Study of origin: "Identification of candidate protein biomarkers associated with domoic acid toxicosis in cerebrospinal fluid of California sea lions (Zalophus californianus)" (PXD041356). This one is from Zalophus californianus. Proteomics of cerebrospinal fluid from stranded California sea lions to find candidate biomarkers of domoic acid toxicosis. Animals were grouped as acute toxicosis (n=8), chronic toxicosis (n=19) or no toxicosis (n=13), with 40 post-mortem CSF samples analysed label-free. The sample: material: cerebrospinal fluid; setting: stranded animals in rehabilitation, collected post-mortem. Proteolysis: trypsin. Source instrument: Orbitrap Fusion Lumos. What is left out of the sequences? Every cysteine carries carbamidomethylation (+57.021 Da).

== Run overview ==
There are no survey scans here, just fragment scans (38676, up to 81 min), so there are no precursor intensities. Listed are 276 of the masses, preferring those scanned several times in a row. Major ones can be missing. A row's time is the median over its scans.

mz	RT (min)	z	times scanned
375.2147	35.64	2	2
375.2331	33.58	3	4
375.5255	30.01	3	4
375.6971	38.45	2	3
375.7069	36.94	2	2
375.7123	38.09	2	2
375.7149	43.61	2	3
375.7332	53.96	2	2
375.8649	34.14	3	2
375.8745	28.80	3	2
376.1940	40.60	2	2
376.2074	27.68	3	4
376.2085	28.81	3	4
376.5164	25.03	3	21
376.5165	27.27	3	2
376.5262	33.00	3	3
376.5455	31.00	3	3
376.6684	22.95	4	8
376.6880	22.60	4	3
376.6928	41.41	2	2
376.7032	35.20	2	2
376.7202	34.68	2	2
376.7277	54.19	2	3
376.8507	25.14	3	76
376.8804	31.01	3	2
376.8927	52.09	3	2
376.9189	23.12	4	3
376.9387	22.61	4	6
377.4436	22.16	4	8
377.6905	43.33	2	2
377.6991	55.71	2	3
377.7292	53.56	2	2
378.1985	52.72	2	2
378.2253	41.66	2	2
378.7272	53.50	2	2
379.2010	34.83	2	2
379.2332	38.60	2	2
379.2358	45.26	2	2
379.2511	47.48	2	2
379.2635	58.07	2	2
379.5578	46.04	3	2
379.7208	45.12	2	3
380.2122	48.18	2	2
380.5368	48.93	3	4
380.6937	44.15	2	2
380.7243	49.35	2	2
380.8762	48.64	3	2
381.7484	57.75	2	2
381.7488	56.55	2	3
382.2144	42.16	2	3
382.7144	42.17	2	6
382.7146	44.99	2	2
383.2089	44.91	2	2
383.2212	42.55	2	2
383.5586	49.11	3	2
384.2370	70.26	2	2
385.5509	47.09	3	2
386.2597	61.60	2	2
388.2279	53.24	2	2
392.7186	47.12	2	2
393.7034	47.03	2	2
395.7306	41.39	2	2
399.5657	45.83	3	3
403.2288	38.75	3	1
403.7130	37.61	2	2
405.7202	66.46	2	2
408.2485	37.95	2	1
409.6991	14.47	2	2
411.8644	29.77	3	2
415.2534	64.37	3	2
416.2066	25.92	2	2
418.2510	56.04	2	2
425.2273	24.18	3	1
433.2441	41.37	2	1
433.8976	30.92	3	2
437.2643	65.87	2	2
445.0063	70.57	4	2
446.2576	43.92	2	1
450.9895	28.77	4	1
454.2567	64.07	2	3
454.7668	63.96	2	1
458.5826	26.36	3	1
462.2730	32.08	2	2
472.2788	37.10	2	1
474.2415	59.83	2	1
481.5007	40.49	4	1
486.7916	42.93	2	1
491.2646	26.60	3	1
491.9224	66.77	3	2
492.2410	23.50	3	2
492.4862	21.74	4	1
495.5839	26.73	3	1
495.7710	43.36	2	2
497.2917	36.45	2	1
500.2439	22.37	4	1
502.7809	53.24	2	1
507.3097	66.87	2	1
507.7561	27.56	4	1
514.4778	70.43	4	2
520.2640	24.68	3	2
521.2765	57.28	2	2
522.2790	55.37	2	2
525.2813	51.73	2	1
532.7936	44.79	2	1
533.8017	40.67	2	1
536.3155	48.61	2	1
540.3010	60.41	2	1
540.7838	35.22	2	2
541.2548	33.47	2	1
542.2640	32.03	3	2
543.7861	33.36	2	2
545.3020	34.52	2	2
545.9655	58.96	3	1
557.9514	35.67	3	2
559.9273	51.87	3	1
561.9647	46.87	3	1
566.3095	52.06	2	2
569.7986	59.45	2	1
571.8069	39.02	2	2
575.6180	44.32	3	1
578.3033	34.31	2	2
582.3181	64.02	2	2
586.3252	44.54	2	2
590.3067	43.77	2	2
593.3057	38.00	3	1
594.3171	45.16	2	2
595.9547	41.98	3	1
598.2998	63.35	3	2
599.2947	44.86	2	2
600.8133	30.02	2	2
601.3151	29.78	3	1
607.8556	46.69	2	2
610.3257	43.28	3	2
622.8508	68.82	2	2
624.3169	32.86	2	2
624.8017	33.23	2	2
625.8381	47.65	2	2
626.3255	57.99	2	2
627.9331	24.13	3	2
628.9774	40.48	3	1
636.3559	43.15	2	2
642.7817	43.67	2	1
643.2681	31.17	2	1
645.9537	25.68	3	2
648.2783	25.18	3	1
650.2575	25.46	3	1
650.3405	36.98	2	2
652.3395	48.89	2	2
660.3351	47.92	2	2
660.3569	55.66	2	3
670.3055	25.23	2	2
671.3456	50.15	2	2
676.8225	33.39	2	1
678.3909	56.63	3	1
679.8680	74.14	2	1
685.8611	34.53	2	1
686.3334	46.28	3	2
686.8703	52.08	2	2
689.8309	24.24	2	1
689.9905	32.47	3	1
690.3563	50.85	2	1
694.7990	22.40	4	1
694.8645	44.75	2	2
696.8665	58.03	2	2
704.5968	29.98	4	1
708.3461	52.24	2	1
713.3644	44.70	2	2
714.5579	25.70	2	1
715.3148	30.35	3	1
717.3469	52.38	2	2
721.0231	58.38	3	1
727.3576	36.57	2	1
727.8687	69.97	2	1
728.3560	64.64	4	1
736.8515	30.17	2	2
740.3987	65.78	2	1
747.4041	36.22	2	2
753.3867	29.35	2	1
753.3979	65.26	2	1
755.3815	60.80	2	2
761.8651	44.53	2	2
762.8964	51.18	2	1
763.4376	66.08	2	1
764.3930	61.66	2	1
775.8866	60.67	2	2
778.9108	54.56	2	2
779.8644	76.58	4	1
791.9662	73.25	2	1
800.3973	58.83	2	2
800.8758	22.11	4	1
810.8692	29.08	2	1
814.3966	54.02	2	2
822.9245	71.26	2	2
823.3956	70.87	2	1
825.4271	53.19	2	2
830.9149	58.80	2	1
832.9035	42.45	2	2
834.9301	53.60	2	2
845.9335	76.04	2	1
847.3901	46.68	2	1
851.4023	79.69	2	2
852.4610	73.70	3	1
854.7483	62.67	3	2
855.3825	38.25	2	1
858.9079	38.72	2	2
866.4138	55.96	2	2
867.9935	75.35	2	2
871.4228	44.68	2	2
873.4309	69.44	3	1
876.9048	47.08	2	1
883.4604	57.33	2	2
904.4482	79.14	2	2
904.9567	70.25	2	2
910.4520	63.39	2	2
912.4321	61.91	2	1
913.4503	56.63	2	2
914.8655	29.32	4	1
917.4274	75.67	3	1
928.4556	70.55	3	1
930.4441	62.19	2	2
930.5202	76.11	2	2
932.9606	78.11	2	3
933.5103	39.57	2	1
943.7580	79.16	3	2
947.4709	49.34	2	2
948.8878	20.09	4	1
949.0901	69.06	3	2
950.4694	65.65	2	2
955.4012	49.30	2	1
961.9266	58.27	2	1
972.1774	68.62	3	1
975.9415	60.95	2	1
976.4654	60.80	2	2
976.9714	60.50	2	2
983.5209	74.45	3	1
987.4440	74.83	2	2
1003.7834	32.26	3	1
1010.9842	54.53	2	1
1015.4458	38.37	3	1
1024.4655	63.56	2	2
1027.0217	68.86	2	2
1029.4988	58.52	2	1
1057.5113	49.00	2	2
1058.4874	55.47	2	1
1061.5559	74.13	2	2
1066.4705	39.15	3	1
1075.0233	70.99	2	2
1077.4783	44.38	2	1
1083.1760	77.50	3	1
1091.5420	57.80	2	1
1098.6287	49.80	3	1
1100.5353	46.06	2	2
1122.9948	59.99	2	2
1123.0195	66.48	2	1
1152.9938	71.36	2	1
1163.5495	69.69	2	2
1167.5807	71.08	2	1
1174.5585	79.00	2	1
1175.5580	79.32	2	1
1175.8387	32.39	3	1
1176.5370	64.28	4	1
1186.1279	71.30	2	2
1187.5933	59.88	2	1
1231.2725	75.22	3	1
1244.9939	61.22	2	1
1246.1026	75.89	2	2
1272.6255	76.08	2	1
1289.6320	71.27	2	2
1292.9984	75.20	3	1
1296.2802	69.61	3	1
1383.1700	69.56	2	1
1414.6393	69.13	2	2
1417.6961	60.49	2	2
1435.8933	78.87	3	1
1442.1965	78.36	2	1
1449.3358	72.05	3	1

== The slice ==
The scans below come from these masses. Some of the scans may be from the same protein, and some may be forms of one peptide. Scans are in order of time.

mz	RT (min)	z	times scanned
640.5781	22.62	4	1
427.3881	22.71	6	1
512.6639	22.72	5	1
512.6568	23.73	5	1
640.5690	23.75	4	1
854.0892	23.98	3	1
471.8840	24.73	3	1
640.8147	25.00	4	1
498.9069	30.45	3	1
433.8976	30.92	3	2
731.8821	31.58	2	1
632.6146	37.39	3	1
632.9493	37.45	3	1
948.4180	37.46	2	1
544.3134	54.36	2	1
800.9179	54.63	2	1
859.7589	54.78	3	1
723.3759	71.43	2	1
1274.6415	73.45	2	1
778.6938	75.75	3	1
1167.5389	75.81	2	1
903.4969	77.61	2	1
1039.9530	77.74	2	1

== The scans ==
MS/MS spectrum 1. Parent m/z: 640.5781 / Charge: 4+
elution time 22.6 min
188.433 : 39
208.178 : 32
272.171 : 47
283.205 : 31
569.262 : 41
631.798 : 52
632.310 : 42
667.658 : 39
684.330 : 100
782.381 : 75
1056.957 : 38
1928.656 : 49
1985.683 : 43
Top hit: SKDEGKPHGEGKPESLAKPEGEPR [60%] / another sequence or form [40%]
Peak annotations: 272.171 (y2), 569.262 (y5-H2O), 684.330 (y6), 782.381 (b15 2+)

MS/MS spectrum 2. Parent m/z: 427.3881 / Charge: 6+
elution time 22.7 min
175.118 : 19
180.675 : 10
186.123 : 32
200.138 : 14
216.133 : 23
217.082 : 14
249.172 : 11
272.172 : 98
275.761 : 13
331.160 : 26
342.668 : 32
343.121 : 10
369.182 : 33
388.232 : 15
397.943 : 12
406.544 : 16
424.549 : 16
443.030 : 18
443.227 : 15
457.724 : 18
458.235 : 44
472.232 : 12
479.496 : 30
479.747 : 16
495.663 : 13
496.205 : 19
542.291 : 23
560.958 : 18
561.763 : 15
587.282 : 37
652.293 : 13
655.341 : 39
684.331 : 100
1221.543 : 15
Top hit: SKDEGKPHGEGKPESLAKPEGEPR [90%]
Peak annotations: 175.118 (y1), 186.123 (internal-GK), 200.138 (internal-AK), 216.133 (b2), 217.082 (internal-ES), 272.172 (y2), 331.160 (b3), 342.668 (y6 2+), 424.549 (prec-NH3 6+), 458.235 (y4), 542.291 (y10 2+), 560.958 (y16 3+), 561.763 (b11 2+), 587.282 (y5), 655.341 (y12 2+), 684.331 (y6)

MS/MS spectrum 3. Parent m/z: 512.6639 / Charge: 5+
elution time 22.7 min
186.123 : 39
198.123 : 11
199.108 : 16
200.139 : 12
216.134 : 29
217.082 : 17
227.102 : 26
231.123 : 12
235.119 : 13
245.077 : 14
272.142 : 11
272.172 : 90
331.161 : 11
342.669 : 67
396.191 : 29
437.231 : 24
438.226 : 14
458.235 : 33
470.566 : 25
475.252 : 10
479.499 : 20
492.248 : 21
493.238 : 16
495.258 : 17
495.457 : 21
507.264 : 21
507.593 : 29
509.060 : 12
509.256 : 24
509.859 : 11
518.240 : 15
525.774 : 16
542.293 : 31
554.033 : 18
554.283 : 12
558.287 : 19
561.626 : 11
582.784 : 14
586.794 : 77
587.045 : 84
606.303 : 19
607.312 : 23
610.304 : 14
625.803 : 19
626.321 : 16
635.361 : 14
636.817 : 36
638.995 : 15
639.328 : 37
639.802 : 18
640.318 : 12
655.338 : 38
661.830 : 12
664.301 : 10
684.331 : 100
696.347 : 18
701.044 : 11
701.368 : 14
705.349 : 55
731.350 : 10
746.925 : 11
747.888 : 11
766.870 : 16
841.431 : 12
The same neutral mass as scan 2, in a different charge state and at about the same time. Recurring here: that scan's b2, b3, y2, y4, y6, y6 2+, y10 2+ and y12 2+.
Top hit: SKDEGKPHGEGKPESLAKPEGEPR [90%]
Peak annotations: 198.123 (b2-H2O), 199.108 (b2-NH3), 216.134 (b2), 272.172 (y2), 331.161 (b3), 342.669 (y6 2+), 437.231 (y12 3+), 458.235 (y4), 495.258 (y23 5+), 495.457 (y23 5+ M+1), 509.060 (prec-H2O 5+), 509.256 (prec-NH3 5+), 542.293 (y10 2+), 606.303 (internal-PHGEGK), 625.803 (b12 2+), 638.995 (y18 3+), 655.338 (y12 2+), 684.331 (y6), 747.888 (y14 2+)

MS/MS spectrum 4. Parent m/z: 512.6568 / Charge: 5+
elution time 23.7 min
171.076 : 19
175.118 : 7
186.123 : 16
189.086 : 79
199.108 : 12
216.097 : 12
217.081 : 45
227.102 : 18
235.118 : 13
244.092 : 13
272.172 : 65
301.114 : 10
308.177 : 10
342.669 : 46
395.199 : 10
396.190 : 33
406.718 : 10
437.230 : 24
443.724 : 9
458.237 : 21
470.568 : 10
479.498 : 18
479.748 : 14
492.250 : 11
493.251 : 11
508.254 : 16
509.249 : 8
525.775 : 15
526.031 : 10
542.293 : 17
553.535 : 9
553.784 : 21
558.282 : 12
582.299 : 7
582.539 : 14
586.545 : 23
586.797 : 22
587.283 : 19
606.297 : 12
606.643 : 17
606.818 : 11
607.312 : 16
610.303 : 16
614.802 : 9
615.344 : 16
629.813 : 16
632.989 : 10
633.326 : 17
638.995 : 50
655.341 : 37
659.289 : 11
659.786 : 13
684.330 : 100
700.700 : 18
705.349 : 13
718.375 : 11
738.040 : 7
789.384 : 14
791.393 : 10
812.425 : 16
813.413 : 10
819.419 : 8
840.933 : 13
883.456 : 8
Top hit: SENEGKPHGEGKPESLAKPEGEPR [99%]
Peak annotations: 175.118 (y1), 186.123 (internal-GK), 189.086 (a2), 199.108 (internal-PE-CO), 216.097 (internal-EN-CO), 217.081 (b2), 227.102 (internal-PE), 235.118 (internal-PH), 244.092 (internal-EN), 272.172 (y2), 301.114 (internal-NEG), 342.669 (y6 2+), 406.718 (y7 2+), 437.230 (y12 3+), 458.237 (y4), 509.249 (prec-NH3 5+), 542.293 (y10 2+), 587.283 (y5), 606.297 (internal-PHGEGK), 606.643 (y17 3+), 606.818 (y11 2+), 638.995 (y18 3+), 655.341 (y12 2+), 684.330 (y6), 700.700 (y20 3+), 812.425 (y7), 840.933 (y16 2+), 883.456 (y8)

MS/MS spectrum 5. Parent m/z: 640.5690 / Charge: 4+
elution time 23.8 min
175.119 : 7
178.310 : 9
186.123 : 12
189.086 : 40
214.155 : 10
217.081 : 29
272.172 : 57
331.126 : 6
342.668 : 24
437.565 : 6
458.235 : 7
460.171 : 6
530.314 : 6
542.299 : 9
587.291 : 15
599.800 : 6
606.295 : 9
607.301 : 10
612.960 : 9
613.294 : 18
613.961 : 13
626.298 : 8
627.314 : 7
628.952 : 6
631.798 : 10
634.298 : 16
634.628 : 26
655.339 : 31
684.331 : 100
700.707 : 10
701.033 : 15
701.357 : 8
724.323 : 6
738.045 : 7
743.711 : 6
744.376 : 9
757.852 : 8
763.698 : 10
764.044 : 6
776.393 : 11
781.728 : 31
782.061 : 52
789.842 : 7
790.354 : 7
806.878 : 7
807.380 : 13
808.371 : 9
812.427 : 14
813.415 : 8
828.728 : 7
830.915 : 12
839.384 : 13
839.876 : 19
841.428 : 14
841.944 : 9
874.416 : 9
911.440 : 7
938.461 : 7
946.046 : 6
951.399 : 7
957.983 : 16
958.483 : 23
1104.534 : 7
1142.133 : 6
The same neutral mass as scan 4, at another charge and at about the same time. Shared peaks include scan 4's y2, y4, y6, y6 2+, y7, y10 2+, y12 2+ and y20 3+.
Top hit: SENEGKPHGEGKPESLAKPEGEPR [90%]
Peak annotations: 175.119 (y1), 186.123 (internal-GK), 189.086 (a2), 217.081 (b2), 272.172 (y2), 331.126 (b3), 342.668 (y6 2+), 458.235 (y4), 460.171 (b4), 542.299 (y10 2+), 606.295 (internal-PHGEGK), 655.339 (y12 2+), 684.331 (y6), 700.707 (y20 3+), 724.323 (b7-H2O), 743.711 (y21 3+), 781.728 (y22 3+), 782.061 (y22 3+ M+1), 812.427 (y7), 874.416 (b17 2+), 938.461 (b18 2+), 957.983 (y18 2+), 958.483 (y18 2+ M+1)

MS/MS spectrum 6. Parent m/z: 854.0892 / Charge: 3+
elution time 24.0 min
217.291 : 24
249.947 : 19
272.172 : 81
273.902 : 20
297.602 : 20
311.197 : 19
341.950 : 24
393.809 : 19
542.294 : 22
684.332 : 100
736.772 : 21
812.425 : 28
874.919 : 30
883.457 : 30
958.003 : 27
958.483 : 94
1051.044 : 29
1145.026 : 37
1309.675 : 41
Top hit: SENEGKPHGEGKPESLAKPEGEPR with an M+1 precursor [85%] / another sequence or form [15%]
Peak annotations: 272.172 (y2), 542.294 (y10 2+), 684.332 (y6), 812.425 (y7), 883.457 (y8), 1309.675 (y12)

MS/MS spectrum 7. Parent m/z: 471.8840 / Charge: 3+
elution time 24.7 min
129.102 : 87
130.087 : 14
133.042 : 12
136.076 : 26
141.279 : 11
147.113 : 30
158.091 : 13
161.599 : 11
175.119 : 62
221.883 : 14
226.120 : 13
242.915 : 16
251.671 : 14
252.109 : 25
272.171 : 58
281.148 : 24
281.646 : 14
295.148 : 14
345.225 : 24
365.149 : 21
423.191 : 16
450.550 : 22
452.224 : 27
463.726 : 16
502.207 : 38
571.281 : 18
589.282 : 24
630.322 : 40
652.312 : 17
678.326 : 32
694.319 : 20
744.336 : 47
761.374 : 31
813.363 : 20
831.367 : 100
Top hit: HNISHMSM[Oxidation]DVAR [65%] / HNISHM[Oxidation]SMDVAR [30%]
Same sequence; the site is what is uncertain.
Peak annotations under the best match: 158.091 (y1-NH3), 175.119 (y1), 252.109 (b2), 295.148 (b5 2+), 345.225 (y3), 450.550 (prec-CH4SO 3+), 452.224 (b4), 571.281 (b5-H2O), 589.282 (b5), 630.322 (y6-CH4SO), 694.319 (y6)

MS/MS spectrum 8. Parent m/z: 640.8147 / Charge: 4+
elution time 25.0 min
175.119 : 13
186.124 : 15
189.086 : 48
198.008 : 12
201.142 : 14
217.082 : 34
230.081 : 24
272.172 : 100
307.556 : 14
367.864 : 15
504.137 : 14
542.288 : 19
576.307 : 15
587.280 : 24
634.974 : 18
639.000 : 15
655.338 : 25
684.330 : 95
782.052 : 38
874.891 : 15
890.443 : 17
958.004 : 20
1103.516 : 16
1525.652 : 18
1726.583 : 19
Relative to scan 4, the neutral mass is about 0.98 Da heavier. The peaks in common include that scan's b2, y1, y2, y5, y6, y10 2+, y12 2+ and y18 3+.
Top hit: SEN[Deamidated]EGKPHGEGKPESLAKPEGEPR [85%] / SENEGKPHGEGKPESLAKPEGEPR with an M+1 precursor [5%]
A deamidated peptide is hard to tell from a heavier isotope of the unmodified one.
Peak annotations under the best match: 175.119 (y1), 186.124 (internal-GK), 189.086 (a2), 217.082 (b2), 272.172 (y2), 542.288 (y10 2+), 587.280 (y5), 639.000 (y18 3+), 655.338 (y12 2+), 684.330 (y6), 782.052 (y22 3+), 874.891 (b17 2+), 958.004 (y18 2+)

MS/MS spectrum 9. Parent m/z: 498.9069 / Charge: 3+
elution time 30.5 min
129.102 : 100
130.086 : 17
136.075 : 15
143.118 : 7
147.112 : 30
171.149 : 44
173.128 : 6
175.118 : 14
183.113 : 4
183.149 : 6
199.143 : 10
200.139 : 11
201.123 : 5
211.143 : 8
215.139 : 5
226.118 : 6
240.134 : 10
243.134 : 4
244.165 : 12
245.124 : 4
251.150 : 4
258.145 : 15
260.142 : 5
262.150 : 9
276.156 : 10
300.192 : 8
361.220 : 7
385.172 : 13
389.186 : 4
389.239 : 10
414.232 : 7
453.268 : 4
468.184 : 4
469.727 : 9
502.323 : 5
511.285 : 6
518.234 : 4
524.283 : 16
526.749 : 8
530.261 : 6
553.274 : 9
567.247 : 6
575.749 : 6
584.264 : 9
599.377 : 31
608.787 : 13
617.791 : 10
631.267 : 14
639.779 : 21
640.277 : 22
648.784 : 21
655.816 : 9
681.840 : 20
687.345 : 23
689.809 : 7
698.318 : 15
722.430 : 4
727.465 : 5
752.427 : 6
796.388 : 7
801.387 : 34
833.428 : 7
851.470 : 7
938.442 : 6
Top hit: VVEDNHNYYVSR [99%]
Peak annotations: 136.075 (Y immonium), 171.149 (a2), 175.118 (y1), 199.143 (b2), 245.124 (y2-NH3), 262.150 (y2), 300.192 (a3), 361.220 (y3), 469.727 (y7 2+), 518.234 (y8-NH3 2+), 524.283 (y4), 526.749 (y8 2+), 575.749 (y9-NH3 2+), 584.264 (y9 2+), 639.779 (y10-H2O 2+), 640.277 (y10-NH3 2+), 648.784 (y10 2+), 687.345 (y5), 689.809 (y11-NH3 2+), 698.318 (y11 2+), 801.387 (y6), 938.442 (y7)

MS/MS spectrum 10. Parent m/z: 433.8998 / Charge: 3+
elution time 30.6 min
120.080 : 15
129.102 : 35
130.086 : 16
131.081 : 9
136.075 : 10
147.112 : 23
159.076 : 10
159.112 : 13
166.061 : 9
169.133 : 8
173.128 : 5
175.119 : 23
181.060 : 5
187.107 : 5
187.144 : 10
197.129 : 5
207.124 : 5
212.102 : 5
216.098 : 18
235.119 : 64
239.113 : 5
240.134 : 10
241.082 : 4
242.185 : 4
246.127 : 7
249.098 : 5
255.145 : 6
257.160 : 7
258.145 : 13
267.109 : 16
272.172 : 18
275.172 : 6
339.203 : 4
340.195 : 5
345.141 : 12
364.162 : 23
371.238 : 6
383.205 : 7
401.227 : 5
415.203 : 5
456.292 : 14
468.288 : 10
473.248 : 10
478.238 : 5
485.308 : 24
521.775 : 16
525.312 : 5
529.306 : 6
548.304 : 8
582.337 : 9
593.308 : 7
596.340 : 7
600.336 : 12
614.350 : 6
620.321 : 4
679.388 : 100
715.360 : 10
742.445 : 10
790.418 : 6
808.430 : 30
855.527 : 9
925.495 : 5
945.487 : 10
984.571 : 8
Top hit: ASVPHEPGGPVPR [99%]
Peak annotations: 131.081 (a2), 159.076 (b2), 175.119 (y1), 212.102 (internal-PGG), 240.134 (b3-H2O), 255.145 (y2-NH3), 258.145 (b3), 272.172 (y2), 340.195 (y7 2+), 364.162 (internal-PHE), 371.238 (y3), 468.288 (y4), 473.248 (y9 2+), 521.775 (y10 2+), 525.312 (y5), 582.337 (y6), 679.388 (y7), 790.418 (y8-H2O), 808.430 (y8), 945.487 (y9)
Further peaks fit a co-eluting peptide: VSQELKEPLQK (3+, m/z 433.58): 147.112 (y1), 187.107 (b2), 275.172 (y2), 485.308 (y4), 614.350 (y5), 742.445 (y6), 855.527 (y7), 984.571 (y8)

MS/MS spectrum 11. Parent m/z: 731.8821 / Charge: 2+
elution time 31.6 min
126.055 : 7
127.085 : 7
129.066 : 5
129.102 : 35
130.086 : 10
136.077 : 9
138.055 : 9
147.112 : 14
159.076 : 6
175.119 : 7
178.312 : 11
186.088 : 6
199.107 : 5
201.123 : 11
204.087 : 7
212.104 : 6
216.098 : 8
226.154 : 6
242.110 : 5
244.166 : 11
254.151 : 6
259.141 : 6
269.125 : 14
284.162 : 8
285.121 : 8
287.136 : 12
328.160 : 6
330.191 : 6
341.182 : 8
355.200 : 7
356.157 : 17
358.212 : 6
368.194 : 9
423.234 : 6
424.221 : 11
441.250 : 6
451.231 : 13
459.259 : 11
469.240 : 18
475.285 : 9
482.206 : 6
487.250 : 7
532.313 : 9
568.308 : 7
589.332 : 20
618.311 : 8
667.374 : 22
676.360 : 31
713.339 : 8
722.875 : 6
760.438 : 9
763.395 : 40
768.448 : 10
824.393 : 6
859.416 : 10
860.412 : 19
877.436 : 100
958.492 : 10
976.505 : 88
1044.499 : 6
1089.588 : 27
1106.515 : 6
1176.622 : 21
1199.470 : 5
Top hit: AGGTSLVNSSGGTQVK [99%]
Peak annotations: 129.066 (b2), 129.102 (y1-H2O), 130.086 (y1-NH3), 147.112 (y1), 159.076 (internal-GT), 186.088 (b3), 201.123 (internal-SL), 216.098 (internal-GGT), 259.141 (a4), 269.125 (b4-H2O), 287.136 (b4), 356.157 (b5-H2O), 459.259 (a6), 469.240 (b6-H2O), 475.285 (y4), 487.250 (b6), 532.313 (y5), 568.308 (b7-H2O), 589.332 (y6), 676.360 (y7), 722.875 (prec-H2O 2+), 763.395 (y8), 859.416 (y9-H2O), 860.412 (y9-NH3), 877.436 (y9), 958.492 (y10-H2O), 976.505 (y10), 1089.588 (y11), 1176.622 (y12)

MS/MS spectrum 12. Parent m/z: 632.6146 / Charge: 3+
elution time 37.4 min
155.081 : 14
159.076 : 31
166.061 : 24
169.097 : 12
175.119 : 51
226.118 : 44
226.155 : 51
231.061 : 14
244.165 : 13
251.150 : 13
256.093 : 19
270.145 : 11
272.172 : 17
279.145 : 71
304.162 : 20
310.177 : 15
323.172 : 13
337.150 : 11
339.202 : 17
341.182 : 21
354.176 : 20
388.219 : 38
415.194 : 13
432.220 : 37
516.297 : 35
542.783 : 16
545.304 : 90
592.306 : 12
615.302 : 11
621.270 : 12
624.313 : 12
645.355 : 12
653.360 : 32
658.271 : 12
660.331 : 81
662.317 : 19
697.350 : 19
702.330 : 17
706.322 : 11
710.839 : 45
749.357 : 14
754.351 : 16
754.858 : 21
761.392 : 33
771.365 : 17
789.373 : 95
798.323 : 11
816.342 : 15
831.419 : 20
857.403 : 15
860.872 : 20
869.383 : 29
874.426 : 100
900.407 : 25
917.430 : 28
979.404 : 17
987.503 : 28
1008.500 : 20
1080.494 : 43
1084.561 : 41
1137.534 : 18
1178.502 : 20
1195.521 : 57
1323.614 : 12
Top hit: GTDDSPKDYQEDLQER [99%]
Peak annotations: 159.076 (b2), 175.119 (y1), 226.155 (internal-PK), 231.061 (internal-DD), 256.093 (b3-H2O), 304.162 (y2), 341.182 (internal-PKD), 415.194 (y3-NH3), 432.220 (y3), 545.304 (y4), 660.331 (y5), 662.317 (y10 2+), 702.330 (y11-NH3 2+), 710.839 (y11 2+), 754.351 (y12 2+), 754.858 (y12 2+ M+1), 771.365 (y6-H2O), 789.373 (y6), 798.323 (b8-H2O), 816.342 (b8), 860.872 (y14-NH3 2+), 869.383 (y14 2+), 900.407 (y7-NH3), 917.430 (y7), 979.404 (b9), 1080.494 (y8), 1178.502 (y9-NH3), 1195.521 (y9), 1323.614 (y10)

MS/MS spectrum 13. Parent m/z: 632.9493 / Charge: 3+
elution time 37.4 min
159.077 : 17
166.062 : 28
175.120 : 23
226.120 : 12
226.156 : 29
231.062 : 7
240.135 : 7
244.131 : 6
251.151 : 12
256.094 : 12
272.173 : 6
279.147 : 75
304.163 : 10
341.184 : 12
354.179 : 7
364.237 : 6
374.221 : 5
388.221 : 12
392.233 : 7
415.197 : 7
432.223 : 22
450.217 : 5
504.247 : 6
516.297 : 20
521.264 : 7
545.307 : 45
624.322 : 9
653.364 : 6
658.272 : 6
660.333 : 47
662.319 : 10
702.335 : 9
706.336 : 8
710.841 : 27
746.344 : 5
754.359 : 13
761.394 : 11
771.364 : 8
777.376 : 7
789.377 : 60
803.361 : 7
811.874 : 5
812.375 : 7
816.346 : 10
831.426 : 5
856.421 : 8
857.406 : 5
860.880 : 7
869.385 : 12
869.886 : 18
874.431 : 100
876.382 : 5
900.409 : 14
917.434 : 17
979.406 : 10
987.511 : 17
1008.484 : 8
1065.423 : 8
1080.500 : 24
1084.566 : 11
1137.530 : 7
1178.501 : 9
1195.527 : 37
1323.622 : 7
Top hit: GTDDSPKDYQEDLQER with an M+1 precursor [99%]
Peak annotations: 159.077 (b2), 175.120 (y1), 226.156 (internal-PK), 231.062 (internal-DD), 244.131 (internal-KD), 256.094 (b3-H2O), 304.163 (y2), 341.184 (internal-PKD), 415.197 (y3-NH3), 432.223 (y3), 450.217 (y7-H2O 2+), 504.247 (internal-PKDY), 545.307 (y4), 660.333 (y5), 662.319 (y10 2+), 710.841 (y11 2+), 754.359 (y12 2+), 771.364 (y6-H2O), 789.377 (y6), 803.361 (y13-NH3 2+), 811.874 (y13 2+), 812.375 (y13 2+ M+1), 816.346 (b8), 860.880 (y14-NH3 2+), 869.385 (y14 2+), 869.886 (y14 2+ M+1), 900.409 (y7-NH3), 917.434 (y7), 979.406 (b9), 1080.500 (y8), 1178.501 (y9-NH3), 1195.527 (y9), 1323.622 (y10)

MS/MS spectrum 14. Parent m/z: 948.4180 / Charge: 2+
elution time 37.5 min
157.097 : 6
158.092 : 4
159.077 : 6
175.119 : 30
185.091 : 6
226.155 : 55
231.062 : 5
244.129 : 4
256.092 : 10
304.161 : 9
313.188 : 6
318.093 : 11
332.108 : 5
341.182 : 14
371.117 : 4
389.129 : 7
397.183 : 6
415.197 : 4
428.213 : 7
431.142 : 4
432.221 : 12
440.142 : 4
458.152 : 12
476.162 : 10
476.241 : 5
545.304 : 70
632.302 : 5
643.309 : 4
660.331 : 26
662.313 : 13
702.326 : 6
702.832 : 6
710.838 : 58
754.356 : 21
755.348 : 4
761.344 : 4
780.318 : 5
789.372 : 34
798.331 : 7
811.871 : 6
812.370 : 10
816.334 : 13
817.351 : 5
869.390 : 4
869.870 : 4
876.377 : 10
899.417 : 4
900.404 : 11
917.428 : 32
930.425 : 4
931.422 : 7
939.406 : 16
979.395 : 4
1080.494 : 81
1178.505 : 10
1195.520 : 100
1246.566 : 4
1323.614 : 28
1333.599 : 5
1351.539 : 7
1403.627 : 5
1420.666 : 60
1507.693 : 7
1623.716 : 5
Same neutral mass as scan 12, in a different charge state and at about the same time. Recurring here: that scan's y7, y8, y9, y10, y10 2+, y11 2+, y12 2+ and y14 2+.
Top hit: GTDDSPKDYQEDLQER [99%]
Peak annotations: 157.097 (internal-SP-CO), 158.092 (y1-NH3), 159.077 (b2), 175.119 (y1), 185.091 (internal-SP), 226.155 (internal-PK), 231.062 (internal-DD), 244.129 (internal-KD), 256.092 (b3-H2O), 304.161 (y2), 313.188 (internal-SPK), 318.093 (internal-DDS), 332.108 (internal-TDD), 341.182 (internal-PKD), 371.117 (b4-H2O), 389.129 (b4), 415.197 (y3-NH3), 428.213 (internal-DSPK), 432.221 (y3), 458.152 (b5-H2O), 476.162 (b5), 545.304 (y4), 632.302 (internal-PKDYQ), 643.309 (y5-NH3), 660.331 (y5), 662.313 (y10 2+), 702.326 (y11-NH3 2+), 702.832 (y11-NH3 2+ M+1), 710.838 (y11 2+), 754.356 (y12 2+), 761.344 (internal-PKDYQE), 789.372 (y6), 798.331 (b8-H2O), 811.871 (y13 2+), 812.370 (y13 2+ M+1), 816.334 (b8), 869.390 (y14 2+), 899.417 (y7-H2O), 900.404 (y7-NH3), 917.428 (y7), 939.406 (prec-H2O 2+), 979.395 (b9), 1080.494 (y8), 1178.505 (y9-NH3), 1195.520 (y9), 1323.614 (y10), 1351.539 (b12), 1403.627 (y11-NH3), 1420.666 (y11), 1507.693 (y12)

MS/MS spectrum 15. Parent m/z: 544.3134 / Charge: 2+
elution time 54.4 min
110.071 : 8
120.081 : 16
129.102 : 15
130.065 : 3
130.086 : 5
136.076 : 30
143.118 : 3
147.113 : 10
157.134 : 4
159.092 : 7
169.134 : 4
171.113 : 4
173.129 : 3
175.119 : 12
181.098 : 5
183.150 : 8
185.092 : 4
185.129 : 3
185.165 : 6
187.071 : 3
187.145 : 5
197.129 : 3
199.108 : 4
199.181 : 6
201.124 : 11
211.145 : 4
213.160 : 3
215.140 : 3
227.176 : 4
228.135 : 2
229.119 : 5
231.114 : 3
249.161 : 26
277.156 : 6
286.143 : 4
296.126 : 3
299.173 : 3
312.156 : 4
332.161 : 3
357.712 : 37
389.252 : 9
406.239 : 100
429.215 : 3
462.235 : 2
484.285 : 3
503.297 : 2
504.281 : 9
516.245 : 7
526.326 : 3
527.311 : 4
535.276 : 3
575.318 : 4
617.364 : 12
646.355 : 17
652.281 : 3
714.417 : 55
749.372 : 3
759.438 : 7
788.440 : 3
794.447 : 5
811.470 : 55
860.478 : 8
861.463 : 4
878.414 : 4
Top hit: LYPPLDTIR [99%]
Peak annotations: 136.076 (Y immonium), 175.119 (y1), 183.150 (internal-PL-CO), 187.145 (internal-TI-CO), 197.129 (internal-TI-H2O), 201.124 (internal-LD-CO), 211.145 (internal-PL), 215.140 (internal-TI), 229.119 (internal-LD), 249.161 (a2), 277.156 (b2), 357.712 (y6 2+), 389.252 (y3), 406.239 (y7 2+), 504.281 (y4), 617.364 (y5), 714.417 (y6), 794.447 (y7-NH3), 811.470 (y7)

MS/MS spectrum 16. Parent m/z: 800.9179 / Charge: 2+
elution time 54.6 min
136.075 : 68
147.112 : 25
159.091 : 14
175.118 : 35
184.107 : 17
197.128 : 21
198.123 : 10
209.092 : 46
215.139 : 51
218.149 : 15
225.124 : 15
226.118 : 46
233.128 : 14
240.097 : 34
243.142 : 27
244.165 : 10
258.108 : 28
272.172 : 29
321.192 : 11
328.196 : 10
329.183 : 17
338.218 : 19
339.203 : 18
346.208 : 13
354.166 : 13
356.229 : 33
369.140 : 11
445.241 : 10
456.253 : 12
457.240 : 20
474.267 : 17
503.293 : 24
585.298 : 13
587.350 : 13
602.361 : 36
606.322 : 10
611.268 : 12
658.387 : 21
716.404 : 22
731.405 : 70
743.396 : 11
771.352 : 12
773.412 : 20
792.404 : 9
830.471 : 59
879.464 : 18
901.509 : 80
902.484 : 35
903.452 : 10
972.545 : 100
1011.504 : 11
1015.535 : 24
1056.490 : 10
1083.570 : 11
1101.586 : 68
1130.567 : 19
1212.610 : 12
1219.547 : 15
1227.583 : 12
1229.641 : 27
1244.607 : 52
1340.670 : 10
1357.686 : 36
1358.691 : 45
Top hit: EIEQEAAVEVSQLR [99%]
Peak annotations: 175.118 (y1), 215.139 (a2), 225.124 (b2-H2O), 240.097 (internal-EQ-H2O), 258.108 (internal-EQ), 329.183 (internal-SQL), 354.166 (b3-H2O), 503.293 (y4), 602.361 (y5), 606.322 (y11-H2O 2+), 611.268 (b5-H2O), 731.405 (y6), 771.352 (b7), 792.404 (prec-NH3 2+), 830.471 (y7), 901.509 (y8), 972.545 (y9), 1083.570 (y10-H2O), 1101.586 (y10), 1212.610 (y11-NH3), 1229.641 (y11), 1340.670 (y12-H2O), 1358.691 (y12)
Further peaks fit a co-eluting peptide: NKLNDLEDALQQAK (2+, m/z 800.42): 147.112 (y1), 218.149 (y2), 346.208 (y3), 356.229 (b3), 474.267 (y4), 585.298 (b5), 587.350 (y5), 658.387 (y6), 773.412 (y7), 1015.535 (y9), 1130.567 (y10), 1244.607 (y11), 1357.686 (y12)

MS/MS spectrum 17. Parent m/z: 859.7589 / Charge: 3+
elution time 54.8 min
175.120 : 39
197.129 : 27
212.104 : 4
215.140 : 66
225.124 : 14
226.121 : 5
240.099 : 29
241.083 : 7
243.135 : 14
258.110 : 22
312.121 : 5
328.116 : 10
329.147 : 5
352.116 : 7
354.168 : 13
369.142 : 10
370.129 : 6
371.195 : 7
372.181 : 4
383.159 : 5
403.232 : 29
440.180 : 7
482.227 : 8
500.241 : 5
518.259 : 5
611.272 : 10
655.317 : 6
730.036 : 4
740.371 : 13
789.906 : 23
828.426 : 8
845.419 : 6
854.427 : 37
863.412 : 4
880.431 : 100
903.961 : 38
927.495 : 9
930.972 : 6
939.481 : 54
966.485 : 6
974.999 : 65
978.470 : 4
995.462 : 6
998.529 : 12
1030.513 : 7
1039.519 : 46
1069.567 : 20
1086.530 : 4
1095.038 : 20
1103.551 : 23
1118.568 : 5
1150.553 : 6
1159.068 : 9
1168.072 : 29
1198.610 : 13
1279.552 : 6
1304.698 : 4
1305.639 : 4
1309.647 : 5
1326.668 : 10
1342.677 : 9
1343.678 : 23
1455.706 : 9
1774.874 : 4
Top hit: EIEQEAAVEVSQLRDPQHDLDR [99%]
Peak annotations: 175.120 (y1), 215.140 (a2), 225.124 (b2-H2O), 226.121 (internal-PQ), 240.099 (internal-EQ-H2O), 243.135 (b2), 258.110 (internal-EQ), 329.147 (internal-QEA), 354.168 (b3-H2O), 371.195 (internal-IEQ), 372.181 (b3), 403.232 (y3), 482.227 (b4-H2O), 500.241 (b4), 518.259 (y4), 611.272 (b5-H2O), 655.317 (y5), 740.371 (y12 2+), 789.906 (y13 2+), 845.419 (y14-H2O 2+), 854.427 (y14 2+), 863.412 (y7-NH3), 880.431 (y7), 903.961 (y15 2+), 930.972 (y16-NH3 2+), 939.481 (y16 2+), 966.485 (y17-NH3 2+), 974.999 (y17 2+), 995.462 (y8), 1030.513 (b18 2+), 1039.519 (y18 2+), 1095.038 (y19-NH3 2+), 1103.551 (y19 2+), 1159.068 (y20-H2O 2+), 1168.072 (y20 2+)

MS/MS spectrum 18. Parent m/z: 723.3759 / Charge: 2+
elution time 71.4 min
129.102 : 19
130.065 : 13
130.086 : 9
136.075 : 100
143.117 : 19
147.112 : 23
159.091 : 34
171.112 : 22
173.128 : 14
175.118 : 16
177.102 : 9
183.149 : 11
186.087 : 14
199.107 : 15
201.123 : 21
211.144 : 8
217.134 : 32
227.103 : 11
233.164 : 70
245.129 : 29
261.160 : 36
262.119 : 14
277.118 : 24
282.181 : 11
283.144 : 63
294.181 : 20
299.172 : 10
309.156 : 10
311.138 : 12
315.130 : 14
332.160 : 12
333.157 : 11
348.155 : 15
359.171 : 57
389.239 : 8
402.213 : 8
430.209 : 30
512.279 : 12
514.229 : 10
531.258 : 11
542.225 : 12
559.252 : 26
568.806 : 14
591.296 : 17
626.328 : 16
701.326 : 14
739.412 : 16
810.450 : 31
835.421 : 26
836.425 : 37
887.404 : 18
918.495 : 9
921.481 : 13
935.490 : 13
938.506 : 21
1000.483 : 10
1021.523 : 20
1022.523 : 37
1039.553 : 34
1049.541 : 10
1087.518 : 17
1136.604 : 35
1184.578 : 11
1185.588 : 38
Top hit: LFYSVLMSDIEK with an M+1 precursor [85%] / another sequence or form [15%]
Peak annotations: 129.102 (y1-H2O), 130.086 (y1-NH3), 136.075 (Y immonium), 147.112 (y1), 233.164 (a2), 261.160 (b2), 332.160 (internal-LMS), 389.239 (y3), 591.296 (y5), 835.421 (y7), 836.425 (y7 M+1), 1021.523 (y9), 1022.523 (y9 M+1), 1184.578 (y10), 1185.588 (y10 M+1)

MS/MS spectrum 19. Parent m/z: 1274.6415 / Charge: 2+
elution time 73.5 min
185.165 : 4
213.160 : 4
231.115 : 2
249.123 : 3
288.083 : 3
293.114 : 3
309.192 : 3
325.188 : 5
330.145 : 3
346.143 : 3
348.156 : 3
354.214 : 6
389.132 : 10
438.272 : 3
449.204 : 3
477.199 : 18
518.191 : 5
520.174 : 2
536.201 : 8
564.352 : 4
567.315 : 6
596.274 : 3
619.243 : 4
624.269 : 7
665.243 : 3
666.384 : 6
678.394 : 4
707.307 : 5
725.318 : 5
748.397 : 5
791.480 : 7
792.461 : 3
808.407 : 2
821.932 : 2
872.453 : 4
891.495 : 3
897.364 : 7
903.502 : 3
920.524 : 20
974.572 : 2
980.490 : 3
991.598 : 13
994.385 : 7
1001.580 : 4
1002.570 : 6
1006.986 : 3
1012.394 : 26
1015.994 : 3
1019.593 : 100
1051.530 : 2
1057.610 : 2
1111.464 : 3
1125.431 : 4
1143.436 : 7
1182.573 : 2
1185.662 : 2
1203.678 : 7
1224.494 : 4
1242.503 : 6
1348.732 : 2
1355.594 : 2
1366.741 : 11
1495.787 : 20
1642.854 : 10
Top hit: KGPAPLNLEVPSYEFTGDDMVIVG [99%]
Peak annotations: 185.165 (internal-VI-CO), 213.160 (internal-VI), 231.115 (internal-MV), 249.123 (internal-FT), 288.083 (internal-GDD), 293.114 (internal-YE), 325.188 (internal-PLN), 330.145 (internal-PSY-H2O), 346.143 (internal-DMV), 348.156 (internal-PSY), 354.214 (b4), 389.132 (internal-TGDD), 438.272 (internal-PLNL), 477.199 (internal-PSYE), 564.352 (b6), 567.315 (internal-PLNLE), 624.269 (internal-PSYEF), 666.384 (internal-PLNLEV), 678.394 (b7), 725.318 (internal-PSYEFT), 748.397 (b14 2+), 791.480 (b8), 821.932 (b15 2+), 872.453 (b16 2+), 903.502 (b9-NH3), 920.524 (b9), 991.598 (a10), 1001.580 (b10-H2O), 1002.570 (b10-NH3), 1006.986 (b19-H2O 2+), 1015.994 (b19 2+), 1019.593 (b10), 1185.662 (b12-H2O), 1203.678 (b12), 1348.732 (b13-H2O), 1366.741 (b13), 1495.787 (b14), 1642.854 (b15)
Further peaks fit a co-eluting peptide: LCYVALDFEQEMATAASSSSLEK (2+, m/z 1275.59): 808.407 (y8), 980.490 (y10), 1051.530 (y11), 1182.573 (y12)

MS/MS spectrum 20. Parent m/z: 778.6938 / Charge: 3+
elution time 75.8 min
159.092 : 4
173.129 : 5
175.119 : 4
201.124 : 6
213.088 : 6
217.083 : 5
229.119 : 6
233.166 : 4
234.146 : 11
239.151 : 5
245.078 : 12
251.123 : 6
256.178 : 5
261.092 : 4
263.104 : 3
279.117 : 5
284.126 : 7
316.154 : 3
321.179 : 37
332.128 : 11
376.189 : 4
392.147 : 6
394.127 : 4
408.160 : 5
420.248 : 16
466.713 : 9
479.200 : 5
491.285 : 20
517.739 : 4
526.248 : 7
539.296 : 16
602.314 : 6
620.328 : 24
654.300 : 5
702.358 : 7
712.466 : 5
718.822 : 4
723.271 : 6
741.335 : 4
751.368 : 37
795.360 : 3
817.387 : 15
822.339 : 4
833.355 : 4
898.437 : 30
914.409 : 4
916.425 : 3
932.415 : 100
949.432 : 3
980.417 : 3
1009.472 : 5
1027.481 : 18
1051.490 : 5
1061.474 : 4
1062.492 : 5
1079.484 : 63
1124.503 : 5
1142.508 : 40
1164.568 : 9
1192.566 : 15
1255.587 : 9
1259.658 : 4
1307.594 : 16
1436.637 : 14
Top hit: VRGPEYDDFLDEFMEAVSSK [99%]
Peak annotations: 201.124 (internal-LD-CO), 217.083 (internal-DE-CO), 229.119 (internal-LD), 234.146 (y2), 239.151 (b2-NH3), 245.078 (internal-DE), 251.123 (internal-FM-CO), 256.178 (b2), 261.092 (internal-ME), 263.104 (internal-DF), 279.117 (internal-FM), 284.126 (internal-GPE), 321.179 (y3), 332.128 (internal-MEA), 376.189 (y7 2+), 392.147 (internal-DEF), 394.127 (internal-YDD), 408.160 (internal-EFM), 420.248 (y4), 466.713 (b8 2+), 479.200 (internal-FMEA), 491.285 (y5), 539.296 (b5), 602.314 (y6-H2O), 620.328 (y6), 654.300 (b11 2+), 702.358 (b6), 718.822 (b12 2+), 751.368 (y7), 817.387 (b7), 898.437 (y8), 914.409 (b8-H2O), 932.415 (b8), 1009.472 (y9-H2O), 1027.481 (y9), 1051.490 (a9), 1061.474 (b9-H2O), 1079.484 (b9), 1124.503 (y10-H2O), 1142.508 (y10), 1164.568 (a10), 1192.566 (b10), 1255.587 (y11), 1307.594 (b11), 1436.637 (b12)

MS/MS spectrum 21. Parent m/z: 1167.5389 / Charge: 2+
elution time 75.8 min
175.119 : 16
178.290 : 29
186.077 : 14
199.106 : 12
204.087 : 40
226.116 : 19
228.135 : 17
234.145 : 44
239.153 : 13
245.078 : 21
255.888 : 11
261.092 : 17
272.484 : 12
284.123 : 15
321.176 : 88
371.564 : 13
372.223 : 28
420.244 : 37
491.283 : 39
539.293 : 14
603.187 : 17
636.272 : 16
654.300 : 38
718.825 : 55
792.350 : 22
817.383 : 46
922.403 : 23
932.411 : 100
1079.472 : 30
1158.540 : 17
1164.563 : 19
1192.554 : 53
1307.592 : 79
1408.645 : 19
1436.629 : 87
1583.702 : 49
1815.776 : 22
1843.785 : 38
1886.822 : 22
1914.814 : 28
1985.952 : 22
The same neutral mass as scan 20, in a different charge state and at about the same time. The peaks in common include scan 20's b11, b11 2+, b12, b12 2+, y2, y3, y4 and y5.
Top hit: VRGPEYDDFLDEFMEAVSSK [99%]
Peak annotations: 234.145 (y2), 239.153 (b2-NH3), 245.078 (internal-DE), 261.092 (internal-ME), 284.123 (internal-GPE), 321.176 (y3), 420.244 (y4), 491.283 (y5), 539.293 (b5), 654.300 (b11 2+), 718.825 (b12 2+), 792.350 (b13 2+), 817.383 (b7), 922.403 (b15 2+), 932.411 (b8), 1079.472 (b9), 1158.540 (prec-H2O 2+), 1164.563 (a10), 1192.554 (b10), 1307.592 (b11), 1408.645 (a12), 1436.629 (b12), 1583.702 (b13), 1843.785 (b15), 1886.822 (a16), 1914.814 (b16)

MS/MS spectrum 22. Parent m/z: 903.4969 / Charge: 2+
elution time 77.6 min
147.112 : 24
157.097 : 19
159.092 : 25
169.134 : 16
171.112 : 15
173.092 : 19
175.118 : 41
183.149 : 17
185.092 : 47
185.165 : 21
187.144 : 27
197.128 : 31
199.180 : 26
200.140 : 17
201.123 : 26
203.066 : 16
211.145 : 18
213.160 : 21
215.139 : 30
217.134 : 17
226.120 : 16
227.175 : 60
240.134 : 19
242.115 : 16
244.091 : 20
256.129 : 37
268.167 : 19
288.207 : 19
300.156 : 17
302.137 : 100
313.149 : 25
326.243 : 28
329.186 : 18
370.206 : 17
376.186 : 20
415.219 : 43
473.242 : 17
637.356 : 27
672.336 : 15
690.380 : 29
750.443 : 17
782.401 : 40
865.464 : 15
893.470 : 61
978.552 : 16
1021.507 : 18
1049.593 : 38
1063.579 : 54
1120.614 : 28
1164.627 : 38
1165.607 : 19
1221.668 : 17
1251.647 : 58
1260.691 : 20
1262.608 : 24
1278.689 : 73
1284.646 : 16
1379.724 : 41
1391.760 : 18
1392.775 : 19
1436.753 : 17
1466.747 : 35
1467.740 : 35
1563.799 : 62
Top hit: SDVLLGTAALDIFETLK [90%]
Peak annotations: 147.112 (y1), 203.066 (b2), 300.156 (internal-ALD), 302.137 (b3), 326.243 (internal-VLL), 376.186 (internal-DIF), 415.219 (b4), 637.356 (y5), 750.443 (y6), 865.464 (y7), 978.552 (y8), 1049.593 (y9), 1120.614 (y10), 1221.668 (y11), 1260.691 (y12-H2O), 1278.689 (y12), 1391.760 (y13), 1392.775 (y13 M+1)

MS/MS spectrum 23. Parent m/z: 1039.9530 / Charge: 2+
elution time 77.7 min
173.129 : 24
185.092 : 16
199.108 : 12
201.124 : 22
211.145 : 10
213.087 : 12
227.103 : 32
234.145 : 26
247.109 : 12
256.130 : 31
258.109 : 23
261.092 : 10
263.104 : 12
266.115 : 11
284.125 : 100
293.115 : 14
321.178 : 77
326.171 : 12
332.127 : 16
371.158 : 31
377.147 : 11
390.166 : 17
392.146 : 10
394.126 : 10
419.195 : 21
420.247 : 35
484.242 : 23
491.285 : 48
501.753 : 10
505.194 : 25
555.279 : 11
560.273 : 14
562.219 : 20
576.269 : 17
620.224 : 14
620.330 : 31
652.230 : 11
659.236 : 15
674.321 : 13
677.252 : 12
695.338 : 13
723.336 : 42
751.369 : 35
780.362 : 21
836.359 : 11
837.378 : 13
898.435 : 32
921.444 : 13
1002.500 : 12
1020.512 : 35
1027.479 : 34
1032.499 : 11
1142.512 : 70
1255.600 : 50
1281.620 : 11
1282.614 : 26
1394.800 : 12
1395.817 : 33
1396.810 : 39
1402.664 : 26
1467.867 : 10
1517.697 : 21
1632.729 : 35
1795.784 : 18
Against scan 20, this peptide measures about 255.17 Da lighter. The peaks in common include that scan's y4, y5, y6, y7, y8, y9, y10 and y11. Moved by the same mass: scan 20's b5 to 284.125 (b3 here), b7 to 562.219 (b5 here), b8 to 677.252 (b6 here).
Top hit: GPEYDDFLDEFMEAVSSK [99%]
Peak annotations: 199.108 (internal-PE-CO), 227.103 (internal-PE), 234.145 (y2), 256.130 (a3), 261.092 (internal-ME), 263.104 (internal-DF), 266.115 (b3-H2O), 284.125 (b3), 293.115 (internal-EY), 321.178 (y3), 332.127 (internal-MEA), 390.166 (internal-PEY), 392.146 (internal-DEF), 394.126 (internal-YDD), 420.247 (y4), 491.285 (y5), 505.194 (internal-PEYD), 562.219 (b5), 620.224 (internal-PEYDD), 620.330 (y6), 659.236 (b6-H2O), 677.252 (b6), 751.369 (y7), 898.435 (y8), 1027.479 (y9), 1142.512 (y10), 1255.600 (y11), 1402.664 (y12), 1517.697 (y13), 1632.729 (y14), 1795.784 (y15)

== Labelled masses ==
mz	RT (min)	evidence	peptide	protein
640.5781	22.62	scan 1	SKDEGKPHGEGKPESLAKPEGEPR (uncertain)	Transcription elongation factor A protein-like 5 (A0A6J2EEJ1), if the peptide is right
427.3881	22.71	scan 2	SKDEGKPHGEGKPESLAKPEGEPR	Transcription elongation factor A protein-like 5 (A0A6J2EEJ1)
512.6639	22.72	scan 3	SKDEGKPHGEGKPESLAKPEGEPR	Transcription elongation factor A protein-like 5 (A0A6J2EEJ1)
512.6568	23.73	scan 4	SENEGKPHGEGKPESLAKPEGEPR	a variant or close relative of Transcription elongation factor A protein-like 5 (A0A6J2EEJ1)
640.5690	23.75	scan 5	SENEGKPHGEGKPESLAKPEGEPR	a variant or close relative of Transcription elongation factor A protein-like 5 (A0A6J2EEJ1)
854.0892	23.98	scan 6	SENEGKPHGEGKPESLAKPEGEPR with an M+1 precursor	a variant or close relative of Transcription elongation factor A protein-like 5 (A0A6J2EEJ1)
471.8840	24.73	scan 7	HNISHMSM[Oxidation]DVAR (site uncertain)	WDFY1
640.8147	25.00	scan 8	SEN[Deamidated]EGKPHGEGKPESLAKPEGEPR	a variant or close relative of Transcription elongation factor A protein-like 5 (A0A6J2EEJ1)
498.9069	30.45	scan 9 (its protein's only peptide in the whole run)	VVEDNHNYYVSR	PLXDC1 (rests on one peptide)
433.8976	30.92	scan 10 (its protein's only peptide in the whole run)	ASVPHEPGGPVPR	PFAS (rests on one peptide)
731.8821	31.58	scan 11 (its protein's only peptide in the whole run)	AGGTSLVNSSGGTQVK	RPA1 (rests on one peptide)
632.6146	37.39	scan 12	GTDDSPKDYQEDLQER	Transcription elongation factor A protein-like 5 (A0A6J2EEJ1)
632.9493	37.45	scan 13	GTDDSPKDYQEDLQER with an M+1 precursor	Transcription elongation factor A protein-like 5 (A0A6J2EEJ1)
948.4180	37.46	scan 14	GTDDSPKDYQEDLQER	Transcription elongation factor A protein-like 5 (A0A6J2EEJ1)
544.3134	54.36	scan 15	LYPPLDTIR	ME1
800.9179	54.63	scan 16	EIEQEAAVEVSQLR	Cytochrome b-c1 complex subunit Rieske, mitochondrial (A0A6J2F0D7)
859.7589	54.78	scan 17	EIEQEAAVEVSQLRDPQHDLDR	Cytochrome b-c1 complex subunit Rieske, mitochondrial (A0A6J2F0D7)
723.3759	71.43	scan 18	LFYSVLMSDIEK with an M+1 precursor	ME1
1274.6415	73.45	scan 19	KGPAPLNLEVPSYEFTGDDMVIVG	Cytochrome b-c1 complex subunit Rieske, mitochondrial (A0A6J2F0D7)
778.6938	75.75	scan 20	VRGPEYDDFLDEFMEAVSSK	ME1
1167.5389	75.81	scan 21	VRGPEYDDFLDEFMEAVSSK	ME1
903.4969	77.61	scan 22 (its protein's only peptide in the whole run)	SDVLLGTAALDIFETLK	ITCH (rests on one peptide)
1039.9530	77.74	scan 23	GPEYDDFLDEFMEAVSSK	ME1

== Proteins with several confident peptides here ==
- Scans 2, 3, 4, 5, 6, 8, 12, 13 and 14: 3 peptides of Transcription elongation factor A protein-like 5 (LOC113930798, A0A6J2EEJ1) or of its close relatives. Scan 1 may belong here too.
- Scans 15, 18, 20, 21 and 23: 4 peptides of Malic enzyme (ME1, A0A6J2DUZ4). These scans cover residues 85-96, 216-235 and 499-507 of its 572 residues.
- Scans 16, 17 and 19: 3 peptides of Cytochrome b-c1 complex subunit Rieske, mitochondrial (LOC113936090, A0A6J2F0D7). These scans cover residues 183-204 and 251-274 of its 274 residues.